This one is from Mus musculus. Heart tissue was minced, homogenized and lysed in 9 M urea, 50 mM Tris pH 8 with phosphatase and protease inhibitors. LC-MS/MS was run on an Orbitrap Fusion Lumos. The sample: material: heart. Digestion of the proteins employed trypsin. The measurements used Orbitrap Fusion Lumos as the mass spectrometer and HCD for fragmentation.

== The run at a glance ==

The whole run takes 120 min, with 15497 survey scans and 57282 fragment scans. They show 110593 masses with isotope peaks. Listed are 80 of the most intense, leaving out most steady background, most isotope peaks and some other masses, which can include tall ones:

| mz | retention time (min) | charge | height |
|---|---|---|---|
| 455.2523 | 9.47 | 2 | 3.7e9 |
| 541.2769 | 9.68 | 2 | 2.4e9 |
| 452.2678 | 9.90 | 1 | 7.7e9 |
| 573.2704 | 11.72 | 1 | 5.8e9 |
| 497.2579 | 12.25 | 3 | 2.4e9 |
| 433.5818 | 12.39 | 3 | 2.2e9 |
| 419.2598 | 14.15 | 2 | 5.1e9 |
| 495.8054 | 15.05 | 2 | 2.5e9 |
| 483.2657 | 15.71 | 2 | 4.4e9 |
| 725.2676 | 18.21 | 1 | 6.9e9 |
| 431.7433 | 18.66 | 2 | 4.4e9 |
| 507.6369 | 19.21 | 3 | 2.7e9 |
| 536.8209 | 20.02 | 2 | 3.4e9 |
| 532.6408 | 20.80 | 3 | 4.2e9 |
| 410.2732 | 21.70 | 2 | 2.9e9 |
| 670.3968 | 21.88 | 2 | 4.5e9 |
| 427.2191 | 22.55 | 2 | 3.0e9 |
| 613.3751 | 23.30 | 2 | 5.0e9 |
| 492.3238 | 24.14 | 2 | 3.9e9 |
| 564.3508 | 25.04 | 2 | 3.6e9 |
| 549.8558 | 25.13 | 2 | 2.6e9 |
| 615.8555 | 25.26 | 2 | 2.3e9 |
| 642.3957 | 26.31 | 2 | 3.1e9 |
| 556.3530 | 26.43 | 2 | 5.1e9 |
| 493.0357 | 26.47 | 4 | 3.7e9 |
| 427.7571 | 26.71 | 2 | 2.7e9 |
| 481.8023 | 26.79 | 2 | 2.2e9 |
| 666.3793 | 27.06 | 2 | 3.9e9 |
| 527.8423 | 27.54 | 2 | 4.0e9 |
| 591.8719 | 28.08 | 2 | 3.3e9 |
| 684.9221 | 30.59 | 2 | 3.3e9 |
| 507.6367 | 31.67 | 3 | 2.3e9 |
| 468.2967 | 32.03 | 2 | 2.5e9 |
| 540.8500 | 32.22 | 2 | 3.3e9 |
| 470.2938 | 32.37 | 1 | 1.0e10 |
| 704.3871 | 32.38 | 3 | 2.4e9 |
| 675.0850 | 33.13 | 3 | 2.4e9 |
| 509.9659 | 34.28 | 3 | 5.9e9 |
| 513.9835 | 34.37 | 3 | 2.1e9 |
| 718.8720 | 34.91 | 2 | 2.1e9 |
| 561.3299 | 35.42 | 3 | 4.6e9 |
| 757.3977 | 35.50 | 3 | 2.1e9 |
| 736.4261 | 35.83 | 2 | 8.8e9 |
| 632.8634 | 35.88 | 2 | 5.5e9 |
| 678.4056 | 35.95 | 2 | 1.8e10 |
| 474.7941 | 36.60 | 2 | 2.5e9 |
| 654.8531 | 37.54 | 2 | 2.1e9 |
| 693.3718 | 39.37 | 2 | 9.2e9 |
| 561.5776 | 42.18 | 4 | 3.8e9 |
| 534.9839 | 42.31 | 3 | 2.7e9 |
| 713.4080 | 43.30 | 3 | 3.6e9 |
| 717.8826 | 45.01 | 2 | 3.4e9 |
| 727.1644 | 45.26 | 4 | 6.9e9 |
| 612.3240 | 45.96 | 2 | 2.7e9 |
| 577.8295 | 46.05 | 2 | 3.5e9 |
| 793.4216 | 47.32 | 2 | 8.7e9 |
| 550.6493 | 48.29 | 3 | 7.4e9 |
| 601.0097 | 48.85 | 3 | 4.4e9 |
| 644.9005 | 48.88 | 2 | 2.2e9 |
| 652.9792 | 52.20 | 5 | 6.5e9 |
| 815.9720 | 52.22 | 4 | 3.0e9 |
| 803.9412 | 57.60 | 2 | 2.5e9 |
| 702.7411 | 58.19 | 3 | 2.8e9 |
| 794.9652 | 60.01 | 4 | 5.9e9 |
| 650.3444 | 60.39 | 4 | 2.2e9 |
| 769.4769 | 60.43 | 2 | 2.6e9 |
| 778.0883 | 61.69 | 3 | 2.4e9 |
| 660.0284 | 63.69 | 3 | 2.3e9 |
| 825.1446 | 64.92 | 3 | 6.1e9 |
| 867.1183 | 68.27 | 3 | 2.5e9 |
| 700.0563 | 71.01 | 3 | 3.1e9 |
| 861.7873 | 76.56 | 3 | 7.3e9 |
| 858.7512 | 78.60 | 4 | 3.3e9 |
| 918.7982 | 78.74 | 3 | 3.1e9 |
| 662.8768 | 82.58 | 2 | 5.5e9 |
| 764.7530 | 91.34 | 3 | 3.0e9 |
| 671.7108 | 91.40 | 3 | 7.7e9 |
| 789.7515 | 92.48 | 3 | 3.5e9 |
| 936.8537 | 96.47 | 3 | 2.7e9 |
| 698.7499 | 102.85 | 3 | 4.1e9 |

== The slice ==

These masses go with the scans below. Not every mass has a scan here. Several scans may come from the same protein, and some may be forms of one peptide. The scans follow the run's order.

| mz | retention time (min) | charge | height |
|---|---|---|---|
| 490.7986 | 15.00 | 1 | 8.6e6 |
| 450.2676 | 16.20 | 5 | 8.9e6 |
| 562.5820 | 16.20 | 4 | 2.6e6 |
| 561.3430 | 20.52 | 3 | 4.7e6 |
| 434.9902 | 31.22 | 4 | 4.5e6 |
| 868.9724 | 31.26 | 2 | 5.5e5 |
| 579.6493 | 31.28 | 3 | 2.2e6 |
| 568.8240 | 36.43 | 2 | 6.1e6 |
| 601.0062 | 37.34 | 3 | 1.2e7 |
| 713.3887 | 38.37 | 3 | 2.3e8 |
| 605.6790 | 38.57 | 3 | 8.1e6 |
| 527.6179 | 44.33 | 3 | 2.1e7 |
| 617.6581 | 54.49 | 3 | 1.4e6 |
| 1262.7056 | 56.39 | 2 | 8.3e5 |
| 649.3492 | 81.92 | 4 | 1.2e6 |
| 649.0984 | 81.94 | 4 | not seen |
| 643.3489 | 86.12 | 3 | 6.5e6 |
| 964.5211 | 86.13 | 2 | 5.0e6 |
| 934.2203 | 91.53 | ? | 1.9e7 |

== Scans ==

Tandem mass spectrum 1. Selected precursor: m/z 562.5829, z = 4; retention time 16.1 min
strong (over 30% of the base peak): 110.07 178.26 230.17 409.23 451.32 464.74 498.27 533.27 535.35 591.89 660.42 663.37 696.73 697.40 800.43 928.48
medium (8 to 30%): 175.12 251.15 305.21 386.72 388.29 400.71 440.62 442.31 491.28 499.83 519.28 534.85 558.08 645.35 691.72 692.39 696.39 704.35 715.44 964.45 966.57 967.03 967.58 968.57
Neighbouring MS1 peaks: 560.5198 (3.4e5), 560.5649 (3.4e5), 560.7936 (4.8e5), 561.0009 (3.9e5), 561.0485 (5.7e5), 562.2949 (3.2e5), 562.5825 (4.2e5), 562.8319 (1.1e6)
Potential peptides: {"[TMTpro]-QETHQHLADK[TMTpro]K[TMTpro]": "very high, 99%"}
Explained peaks:
110.07: Imm-H
251.15: int(HL)
305.21: cleaved tag
400.71: b(4)++
440.62: y(6)+++
442.31: y(2)++
451.32: y(1)
464.74: b(5)++
499.83: y(3)++
533.27: b(6)++
535.35: y(4)++
558.08: p-H2O++++
591.89: y(5)++
645.35: b(3)-H2O
660.42: y(6)++
663.37: b(3)
715.44: y(7)-H2O++
800.43: b(4)
928.48: b(5)

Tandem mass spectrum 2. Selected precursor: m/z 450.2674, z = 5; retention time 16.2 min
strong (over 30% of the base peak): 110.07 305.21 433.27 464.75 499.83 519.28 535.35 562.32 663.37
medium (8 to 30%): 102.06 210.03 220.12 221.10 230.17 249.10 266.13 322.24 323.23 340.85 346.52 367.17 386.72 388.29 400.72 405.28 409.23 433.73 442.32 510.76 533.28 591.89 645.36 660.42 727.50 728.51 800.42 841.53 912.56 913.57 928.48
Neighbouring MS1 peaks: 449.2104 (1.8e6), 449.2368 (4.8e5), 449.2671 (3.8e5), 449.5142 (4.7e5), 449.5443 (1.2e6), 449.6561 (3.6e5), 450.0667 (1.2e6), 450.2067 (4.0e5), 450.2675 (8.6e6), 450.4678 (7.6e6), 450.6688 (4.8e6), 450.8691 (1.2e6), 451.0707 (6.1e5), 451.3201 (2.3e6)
Same neutral mass as scan 1, in a different charge state and at about the same time. The peaks in common include scan 1's b(5), b(5)++, b(6)++, y(2)++, y(3)++, y(4)++, y(5)++ and y(6)++.
Potential peptides: {"[TMTpro]-QETHQHLADK[TMTpro]K[TMTpro]": "very high, 99%"}
Explained peaks:
102.06: Imm-E
110.07: Imm-H
266.13: int(HQ)
305.21: cleaved tag
367.17: int(THQ)
400.72: b(4)++
405.28: a(1)
433.27: b(1)
442.32: y(2)++
464.75: b(5)++
499.83: y(3)++
533.28: b(6)++
535.35: y(4)++
562.32: b(2)
591.89: y(5)++
645.36: b(3)-H2O
660.42: y(6)++
663.37: b(3)
800.42: b(4)
928.48: b(5)

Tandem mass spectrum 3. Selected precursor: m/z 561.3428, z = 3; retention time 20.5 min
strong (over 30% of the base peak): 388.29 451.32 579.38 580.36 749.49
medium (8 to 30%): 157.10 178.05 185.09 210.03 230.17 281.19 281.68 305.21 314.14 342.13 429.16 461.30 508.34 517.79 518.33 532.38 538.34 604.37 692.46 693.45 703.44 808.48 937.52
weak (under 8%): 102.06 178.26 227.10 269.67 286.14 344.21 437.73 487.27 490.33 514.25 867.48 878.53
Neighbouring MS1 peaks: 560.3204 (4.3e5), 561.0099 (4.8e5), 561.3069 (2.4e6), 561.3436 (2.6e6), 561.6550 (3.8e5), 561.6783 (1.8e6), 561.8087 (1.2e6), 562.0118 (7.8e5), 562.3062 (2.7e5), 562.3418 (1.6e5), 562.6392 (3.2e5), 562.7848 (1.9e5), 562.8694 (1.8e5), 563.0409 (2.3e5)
Potential peptides: {"VK[TMTpro]GNTEGLQK[TMTpro]": "very high, 99%"}
Explained peaks:
102.06: Imm-E
281.68: y(2)-NH3++
305.21: cleaved tag
451.32: y(1)
487.27: b(7)-NH3++
532.38: b(2)
579.38: y(2)
604.37: int(K[TMTpro]GN)
692.46: y(3)
703.44: b(4)
749.49: y(4)
878.53: y(5)

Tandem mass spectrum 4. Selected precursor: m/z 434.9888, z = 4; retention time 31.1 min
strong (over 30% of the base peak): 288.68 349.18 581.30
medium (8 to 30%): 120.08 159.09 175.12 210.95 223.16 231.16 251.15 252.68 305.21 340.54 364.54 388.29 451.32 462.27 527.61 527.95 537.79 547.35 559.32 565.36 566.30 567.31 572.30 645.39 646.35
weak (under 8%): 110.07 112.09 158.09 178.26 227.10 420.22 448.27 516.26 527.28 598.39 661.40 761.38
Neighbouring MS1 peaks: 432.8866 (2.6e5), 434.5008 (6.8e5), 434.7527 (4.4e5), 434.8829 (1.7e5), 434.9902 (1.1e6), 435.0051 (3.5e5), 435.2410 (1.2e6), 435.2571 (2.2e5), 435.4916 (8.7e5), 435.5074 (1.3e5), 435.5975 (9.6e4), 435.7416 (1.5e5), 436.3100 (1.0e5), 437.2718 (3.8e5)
Potential peptides: {"[TMTpro]-RDPFRDSPLSSR": "very high, 99%"}
Explained peaks:
112.09: Imm-R-NH3
120.08: Imm-F
158.09: y(1)-NH3
175.12: y(1)
231.16: b(1)++
288.68: b(2)++
305.21: cleaved tag
349.18: y(3)
364.54: b(6)+++
462.27: y(4)
516.26: int(DPFR)
537.79: b(6)-NH3++
559.32: y(5)
572.30: y(10)-H2O++
581.30: y(10)++
646.35: y(6)
761.38: y(7)

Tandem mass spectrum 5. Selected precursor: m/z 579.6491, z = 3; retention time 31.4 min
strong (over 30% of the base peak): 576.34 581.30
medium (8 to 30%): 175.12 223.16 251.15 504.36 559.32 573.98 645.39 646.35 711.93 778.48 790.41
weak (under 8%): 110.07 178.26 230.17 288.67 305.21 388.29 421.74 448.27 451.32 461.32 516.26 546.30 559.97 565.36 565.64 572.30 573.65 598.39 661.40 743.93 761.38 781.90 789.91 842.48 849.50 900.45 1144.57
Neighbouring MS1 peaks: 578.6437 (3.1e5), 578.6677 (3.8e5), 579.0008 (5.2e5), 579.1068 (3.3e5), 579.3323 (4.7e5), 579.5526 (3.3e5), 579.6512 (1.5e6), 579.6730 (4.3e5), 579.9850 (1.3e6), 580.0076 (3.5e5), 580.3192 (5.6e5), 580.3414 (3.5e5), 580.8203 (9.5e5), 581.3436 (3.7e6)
Same neutral mass as scan 4, at another charge and at about the same time. The peaks in common include scan 4's b(2)++, y(1), y(5), y(6), y(7) and y(10)++.
Potential peptides: {"[TMTpro]-RDPFRDSPLSSR": "very high, 98%"}
Explained peaks:
175.12: y(1)
288.67: b(2)++
305.21: cleaved tag
461.32: b(1)
516.26: int(DPFR)
546.30: b(6)++
559.32: y(5)
572.30: y(10)-H2O++
573.65: p-H2O+++
573.98: p-NH3+++
576.34: b(2)
581.30: y(10)++
646.35: y(6)
761.38: y(7)
900.45: y(8)-NH3
1144.57: y(10)-NH3

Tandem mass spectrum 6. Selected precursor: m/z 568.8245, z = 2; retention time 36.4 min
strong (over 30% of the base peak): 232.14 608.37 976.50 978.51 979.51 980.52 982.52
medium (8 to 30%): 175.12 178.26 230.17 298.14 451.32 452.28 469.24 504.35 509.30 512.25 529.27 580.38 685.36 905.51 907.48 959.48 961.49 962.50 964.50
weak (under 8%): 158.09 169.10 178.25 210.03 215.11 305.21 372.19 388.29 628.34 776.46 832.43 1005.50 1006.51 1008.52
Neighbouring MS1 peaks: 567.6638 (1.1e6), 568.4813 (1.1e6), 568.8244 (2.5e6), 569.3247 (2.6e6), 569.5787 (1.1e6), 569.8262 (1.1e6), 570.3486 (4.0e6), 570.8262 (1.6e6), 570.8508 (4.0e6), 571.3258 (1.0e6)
Potential peptides: {"[TMTpro]-FGVPAEGR": "very high, 99%"}
Explained peaks:
158.09: y(1)-NH3
175.12: y(1)
215.11: y(2)-NH3
232.14: y(2)
298.14: int(PAE)
305.21: cleaved tag
452.28: b(1)
509.30: b(2)
512.25: y(5)-NH3
529.27: y(5)
580.38: a(3)
608.37: b(3)
628.34: y(6)
685.36: y(7)
776.46: b(5)
905.51: b(6)

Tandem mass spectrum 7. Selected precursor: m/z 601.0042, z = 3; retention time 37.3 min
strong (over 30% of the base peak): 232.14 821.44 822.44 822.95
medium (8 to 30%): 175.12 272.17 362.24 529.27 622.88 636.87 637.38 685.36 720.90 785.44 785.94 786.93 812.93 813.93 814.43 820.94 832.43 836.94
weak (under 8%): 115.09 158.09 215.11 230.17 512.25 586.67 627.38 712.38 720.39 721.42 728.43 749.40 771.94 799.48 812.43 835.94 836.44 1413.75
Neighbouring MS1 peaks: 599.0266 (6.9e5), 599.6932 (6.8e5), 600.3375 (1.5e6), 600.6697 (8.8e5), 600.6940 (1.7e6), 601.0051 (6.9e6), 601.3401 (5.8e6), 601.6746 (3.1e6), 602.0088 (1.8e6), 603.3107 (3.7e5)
Compared with scan 6, this peptide measures about 664.36 Da heavier. Shared peaks include that scan's y(1), y(2), y(5) and y(7).
Potential peptides: {"[TMTpro]-GPPATAR[Methyl]FGVPAEGR": "high, 90%"}
Explained peaks:
158.09: y(1)-NH3
175.12: y(1)
215.11: y(2)-NH3
232.14: y(2)
362.24: b(1)
512.25: y(5)-NH3
529.27: y(5)
627.38: b(4)
636.87: b(10)++
637.38: b(10)++ iso1
685.36: y(7)
720.39: y(14)++
720.90: y(14)++ iso1
728.43: b(5)
785.44: b(13)++
785.94: b(13)++ iso1
832.43: y(8)

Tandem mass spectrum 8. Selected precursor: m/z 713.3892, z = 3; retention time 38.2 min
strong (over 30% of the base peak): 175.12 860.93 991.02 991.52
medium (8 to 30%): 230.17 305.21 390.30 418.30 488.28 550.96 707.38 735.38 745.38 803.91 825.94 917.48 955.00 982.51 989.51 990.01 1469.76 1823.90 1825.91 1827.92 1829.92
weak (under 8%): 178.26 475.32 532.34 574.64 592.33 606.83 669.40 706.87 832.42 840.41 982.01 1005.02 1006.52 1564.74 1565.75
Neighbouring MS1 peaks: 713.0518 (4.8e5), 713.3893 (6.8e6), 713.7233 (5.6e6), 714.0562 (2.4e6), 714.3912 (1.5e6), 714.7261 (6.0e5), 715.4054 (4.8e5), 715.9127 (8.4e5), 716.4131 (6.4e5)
Potential peptides: {"[TMTpro]-LGTAFNLDTREDNVIR": "very low, 35%"}
Explained peaks:
175.12: y(1)
305.21: cleaved tag
390.30: a(1)
418.30: b(1)
475.32: b(2)
707.38: p-H2O+++
745.38: y(6)
832.42: y(14)++
860.93: y(15)++
917.48: b(14)-NH3++

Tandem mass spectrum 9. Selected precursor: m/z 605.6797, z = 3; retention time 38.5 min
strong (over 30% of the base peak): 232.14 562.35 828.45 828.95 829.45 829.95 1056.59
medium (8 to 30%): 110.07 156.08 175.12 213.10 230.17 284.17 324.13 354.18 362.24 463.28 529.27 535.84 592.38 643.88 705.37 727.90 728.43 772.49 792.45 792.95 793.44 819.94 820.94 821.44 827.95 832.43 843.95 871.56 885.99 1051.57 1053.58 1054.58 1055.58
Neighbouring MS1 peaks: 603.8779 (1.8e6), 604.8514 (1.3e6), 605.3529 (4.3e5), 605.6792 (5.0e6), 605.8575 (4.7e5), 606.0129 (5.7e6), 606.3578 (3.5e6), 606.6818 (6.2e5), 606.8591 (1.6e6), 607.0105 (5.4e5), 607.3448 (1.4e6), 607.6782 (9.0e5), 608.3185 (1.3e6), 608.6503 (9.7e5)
Potential peptides: {"[TMTpro]-GPPATAR[Dimethyl]FGVPAEGR": "low, 40%"}
Explained peaks:
175.12: y(1)
232.14: y(2)
362.24: b(1)
529.27: y(5)
643.88: b(10)++
728.43: b(5)
792.45: b(13)++
792.95: b(13)++ iso1
832.43: y(8)

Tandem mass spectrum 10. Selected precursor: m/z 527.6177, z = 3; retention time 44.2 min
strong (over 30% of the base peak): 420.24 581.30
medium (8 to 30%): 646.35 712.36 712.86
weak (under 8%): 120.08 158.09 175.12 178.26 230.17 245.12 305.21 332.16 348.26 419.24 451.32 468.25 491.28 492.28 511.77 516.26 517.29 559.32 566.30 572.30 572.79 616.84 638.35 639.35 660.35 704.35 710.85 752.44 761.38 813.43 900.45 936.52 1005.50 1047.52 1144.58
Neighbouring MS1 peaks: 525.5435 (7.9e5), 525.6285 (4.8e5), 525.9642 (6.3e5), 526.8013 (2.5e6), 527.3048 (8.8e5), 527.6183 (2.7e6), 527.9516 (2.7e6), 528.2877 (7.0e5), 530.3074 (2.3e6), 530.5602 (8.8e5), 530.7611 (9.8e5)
Compared with scan 5, the neutral mass is about 156.09 Da lighter. The peaks in common include that scan's y(1), y(5), y(6), y(7) and y(10)++. Shifted by that mass, divided by the ion's charge: scan 5's b(2) to 420.24 (b(1) here), b(6)++ to 468.25 (b(5)++ here).
Potential peptides: {"[TMTpro]-DPFRDSPLSSR": "very high, 99%"}
Explained peaks:
120.08: Imm-F
158.09: y(1)-NH3
175.12: y(1)
245.12: y(2)-NH3
305.21: cleaved tag
332.16: y(3)-NH3
420.24: b(1)
468.25: b(5)++
511.77: b(6)++
516.26: int(PFRD)
517.29: b(2)
559.32: y(5)
572.30: y(10)-H2O++
572.79: y(10)-NH3++
581.30: y(10)++
616.84: b(8)++
646.35: y(6)
660.35: b(9)++
761.38: y(7)
900.45: y(8)-NH3
1005.50: b(6)-NH3
1047.52: y(9)-NH3
1144.58: y(10)-NH3

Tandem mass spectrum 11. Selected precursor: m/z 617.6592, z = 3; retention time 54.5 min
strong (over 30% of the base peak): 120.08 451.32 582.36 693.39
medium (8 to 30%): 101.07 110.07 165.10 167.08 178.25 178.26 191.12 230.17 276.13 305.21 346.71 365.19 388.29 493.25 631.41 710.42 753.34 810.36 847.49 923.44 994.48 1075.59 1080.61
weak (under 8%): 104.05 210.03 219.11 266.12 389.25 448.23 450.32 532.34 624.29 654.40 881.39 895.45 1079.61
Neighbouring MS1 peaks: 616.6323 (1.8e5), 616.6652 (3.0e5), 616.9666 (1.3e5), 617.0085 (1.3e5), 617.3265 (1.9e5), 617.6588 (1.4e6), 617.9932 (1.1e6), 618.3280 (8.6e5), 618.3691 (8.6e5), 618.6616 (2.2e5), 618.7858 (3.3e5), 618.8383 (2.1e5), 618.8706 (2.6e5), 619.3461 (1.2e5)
Potential peptides: {"LNHQMEGLAFQMK[TMTpro]": "very high, 99%"}
Explained peaks:
101.07: Imm-Q
104.05: Imm-M
110.07: Imm-H
120.08: Imm-F
191.12: int(AF-CO)
219.11: int(AF)
266.12: int(HQ)
276.13: int(FQ)
305.21: cleaved tag
365.19: b(3)
451.32: y(1)
493.25: b(4)
582.36: y(2)
624.29: b(5)
693.39: y(3)-NH3
710.42: y(3)
753.34: b(6)
810.36: b(7)
895.45: a(8)
923.44: b(8)
994.48: b(9)

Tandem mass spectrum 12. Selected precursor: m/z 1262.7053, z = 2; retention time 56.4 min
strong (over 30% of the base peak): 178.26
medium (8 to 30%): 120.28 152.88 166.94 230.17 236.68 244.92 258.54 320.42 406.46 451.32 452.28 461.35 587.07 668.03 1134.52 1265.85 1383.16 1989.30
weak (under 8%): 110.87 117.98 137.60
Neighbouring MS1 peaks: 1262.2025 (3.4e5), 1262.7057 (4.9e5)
Potential peptides: no reliable match

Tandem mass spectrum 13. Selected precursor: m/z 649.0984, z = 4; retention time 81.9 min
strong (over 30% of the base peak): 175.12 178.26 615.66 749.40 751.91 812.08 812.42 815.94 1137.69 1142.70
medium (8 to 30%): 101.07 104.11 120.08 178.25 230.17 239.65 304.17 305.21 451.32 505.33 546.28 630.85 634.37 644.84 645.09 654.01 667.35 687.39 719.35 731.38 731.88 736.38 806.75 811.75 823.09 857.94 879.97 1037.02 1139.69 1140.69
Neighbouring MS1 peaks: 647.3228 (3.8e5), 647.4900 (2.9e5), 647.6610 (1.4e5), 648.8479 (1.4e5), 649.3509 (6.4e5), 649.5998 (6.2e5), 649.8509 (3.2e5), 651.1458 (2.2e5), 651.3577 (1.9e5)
Potential peptides: {"[TMTpro]-SLEDLNRQLEQQVEEFRR": "very high, 99%"}
Explained peaks:
101.07: Imm-Q
120.08: Imm-F
175.12: y(1)
239.65: y(3)++
304.17: y(4)++
305.21: cleaved tag
505.33: b(2)
546.28: y(8)++
615.66: y(14)+++
630.85: b(8)++
634.37: b(3)
644.84: p-NH3++++
645.09: p-NH3++++ iso1
654.01: y(15)+++
667.35: y(10)++
687.39: b(9)++
719.35: y(5)-NH3
731.38: y(11)++
731.88: y(11)++ iso1
736.38: y(5)
749.40: b(4)
751.91: b(10)++
815.94: b(11)++
857.94: y(13)-NH3++
879.97: b(12)++

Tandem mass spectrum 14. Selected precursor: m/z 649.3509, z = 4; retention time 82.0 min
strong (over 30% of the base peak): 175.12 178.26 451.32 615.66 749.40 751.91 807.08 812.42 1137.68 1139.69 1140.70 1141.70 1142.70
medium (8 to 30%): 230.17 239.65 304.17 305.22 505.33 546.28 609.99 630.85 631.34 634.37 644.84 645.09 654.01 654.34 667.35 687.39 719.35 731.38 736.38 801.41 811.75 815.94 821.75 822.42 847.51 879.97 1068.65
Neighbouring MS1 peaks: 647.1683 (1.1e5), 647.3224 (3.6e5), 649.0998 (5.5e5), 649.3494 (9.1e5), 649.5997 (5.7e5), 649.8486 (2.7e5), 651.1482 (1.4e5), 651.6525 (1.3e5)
Potential peptides: {"[TMTpro]-SLEDLNRQLEQQVEEFRR isolated at M+1": "very high, 99%"}
Explained peaks:
175.12: y(1)
239.65: y(3)++
304.17: y(4)++
305.22: cleaved tag
505.33: b(2)
546.28: y(8)++
615.66: y(14)+++
630.85: b(8)++
634.37: b(3)
644.84: p-NH3++++
645.09: p-NH3++++ iso1
654.01: y(15)+++
654.34: y(15)+++ iso1
667.35: y(10)++
687.39: b(9)++
719.35: y(5)-NH3
731.38: y(11)++
736.38: y(5)
749.40: b(4)
751.91: b(10)++
815.94: b(11)++
879.97: b(12)++

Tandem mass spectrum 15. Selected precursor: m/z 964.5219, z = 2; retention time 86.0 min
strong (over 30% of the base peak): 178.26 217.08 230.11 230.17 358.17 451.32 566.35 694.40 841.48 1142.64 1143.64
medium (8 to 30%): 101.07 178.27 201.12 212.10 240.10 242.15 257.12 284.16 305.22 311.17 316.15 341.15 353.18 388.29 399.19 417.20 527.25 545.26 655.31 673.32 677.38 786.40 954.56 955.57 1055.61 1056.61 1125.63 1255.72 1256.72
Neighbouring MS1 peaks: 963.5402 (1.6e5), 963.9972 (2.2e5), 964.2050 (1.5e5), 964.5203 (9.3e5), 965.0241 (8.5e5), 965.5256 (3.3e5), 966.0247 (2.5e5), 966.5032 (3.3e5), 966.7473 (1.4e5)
Potential peptides: {"TDVTQQLSTLFQDK[TMTpro]": "very high, 99%"}
Explained peaks:
101.07: Imm-Q
201.12: int(VT)
212.10: int(TQ-H2O)
217.08: b(2)
230.11: int(TQ)
242.15: int(QL)
257.12: int(QQ)
305.22: cleaved tag
316.15: b(3)
358.17: int(TQQ)
399.19: b(4)-H2O
417.20: b(4)
451.32: y(1)
527.25: b(5)-H2O
545.26: b(5)
566.35: y(2)
655.31: b(6)-H2O
673.32: b(6)
677.38: y(3)-NH3
694.40: y(3)
786.40: b(7)
841.48: y(4)
954.56: y(5)
955.57: y(5) iso1
1055.61: y(6)
1056.61: y(6) iso1
1142.64: y(7)
1143.64: y(7) iso1
1255.72: y(8)

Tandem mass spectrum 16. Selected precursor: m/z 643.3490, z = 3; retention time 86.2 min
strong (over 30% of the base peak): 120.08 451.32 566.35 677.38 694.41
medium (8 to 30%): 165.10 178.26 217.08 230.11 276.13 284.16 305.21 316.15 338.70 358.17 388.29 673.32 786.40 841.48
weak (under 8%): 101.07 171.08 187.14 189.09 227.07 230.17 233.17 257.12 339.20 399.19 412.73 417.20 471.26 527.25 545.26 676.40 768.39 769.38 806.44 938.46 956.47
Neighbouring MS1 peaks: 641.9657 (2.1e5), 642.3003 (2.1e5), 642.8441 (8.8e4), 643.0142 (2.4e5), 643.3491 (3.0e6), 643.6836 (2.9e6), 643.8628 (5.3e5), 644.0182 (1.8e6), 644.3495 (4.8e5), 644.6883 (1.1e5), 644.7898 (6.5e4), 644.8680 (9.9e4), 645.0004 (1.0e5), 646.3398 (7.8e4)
Same neutral mass as scan 15, in a different charge state and at about the same time. Recurring here: scan 15's b(4), b(5), b(6), b(7), y(1), y(2), y(3) and y(4).
Potential peptides: {"TDVTQQLSTLFQDK[TMTpro]": "very high, 99%"}
Explained peaks:
101.07: Imm-Q
120.08: Imm-F
189.09: a(2)
217.08: b(2)
230.11: int(TQ)
257.12: int(QQ)
276.13: int(FQ)
305.21: cleaved tag
316.15: b(3)
338.70: y(3)-H2O++
339.20: y(3)-NH3++
358.17: int(TQQ)
399.19: b(4)-H2O
412.73: y(4)-NH3++
417.20: b(4)
451.32: y(1)
471.26: int(TQQL)
527.25: b(5)-H2O
545.26: b(5)
566.35: y(2)
673.32: b(6)
676.40: y(3)-H2O
677.38: y(3)-NH3
694.41: y(3)
768.39: b(7)-H2O
769.38: b(7)-NH3
786.40: b(7)
841.48: y(4)
956.47: b(9)-H2O

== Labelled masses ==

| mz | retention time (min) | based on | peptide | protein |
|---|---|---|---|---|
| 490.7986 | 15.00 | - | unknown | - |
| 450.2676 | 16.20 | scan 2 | [TMTpro]-QETHQHLADK[TMTpro]K[TMTpro] | Mrps5 |
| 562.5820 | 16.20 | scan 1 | [TMTpro]-QETHQHLADK[TMTpro]K[TMTpro] | Mrps5 |
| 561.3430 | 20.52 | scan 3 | VK[TMTpro]GNTEGLQK[TMTpro] | Apoa4 |
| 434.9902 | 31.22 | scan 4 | [TMTpro]-RDPFRDSPLSSR | Hspb8 |
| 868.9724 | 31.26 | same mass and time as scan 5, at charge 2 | [TMTpro]-RDPFRDSPLSSR | Hspb8 |
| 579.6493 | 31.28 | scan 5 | [TMTpro]-RDPFRDSPLSSR | Hspb8 |
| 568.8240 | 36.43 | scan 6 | [TMTpro]-FGVPAEGR | Hspb8 |
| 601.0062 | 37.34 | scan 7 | [TMTpro]-GPPATAR[Methyl]FGVPAEGR | Hspb8 |
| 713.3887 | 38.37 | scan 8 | [TMTpro]-LGTAFNLDTREDNVIR (only a guess) | - |
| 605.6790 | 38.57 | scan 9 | [TMTpro]-GPPATAR[Dimethyl]FGVPAEGR (only a guess) | Hspb8, if the peptide is right |
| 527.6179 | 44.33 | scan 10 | [TMTpro]-DPFRDSPLSSR | Hspb8 |
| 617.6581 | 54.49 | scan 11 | LNHQMEGLAFQMK[TMTpro] | Apoa4 |
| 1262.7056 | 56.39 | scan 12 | unknown | - |
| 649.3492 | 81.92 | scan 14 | [TMTpro]-SLEDLNRQLEQQVEEFRR isolated at M+1 | Apoa4 |
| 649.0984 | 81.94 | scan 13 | [TMTpro]-SLEDLNRQLEQQVEEFRR | Apoa4 |
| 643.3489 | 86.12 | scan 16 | TDVTQQLSTLFQDK[TMTpro] | Apoa4 |
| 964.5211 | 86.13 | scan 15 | TDVTQQLSTLFQDK[TMTpro] | Apoa4 |
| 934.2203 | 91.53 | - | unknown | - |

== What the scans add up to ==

- Scans 3, 11, 13, 14, 15 and 16: 4 peptides of Apolipoprotein A-IV (Apoa4, P06728). These scans cover residues 52-65, 234-246 and 278-305 of its 395 residues.
- Scans 4, 5, 6, 7 and 10: 4 peptides of Heat shock protein beta-8 (Hspb8, Q9JK92). These scans cover residues 18-29 and 72-86 of its 196 residues. Scan 9 may belong here too.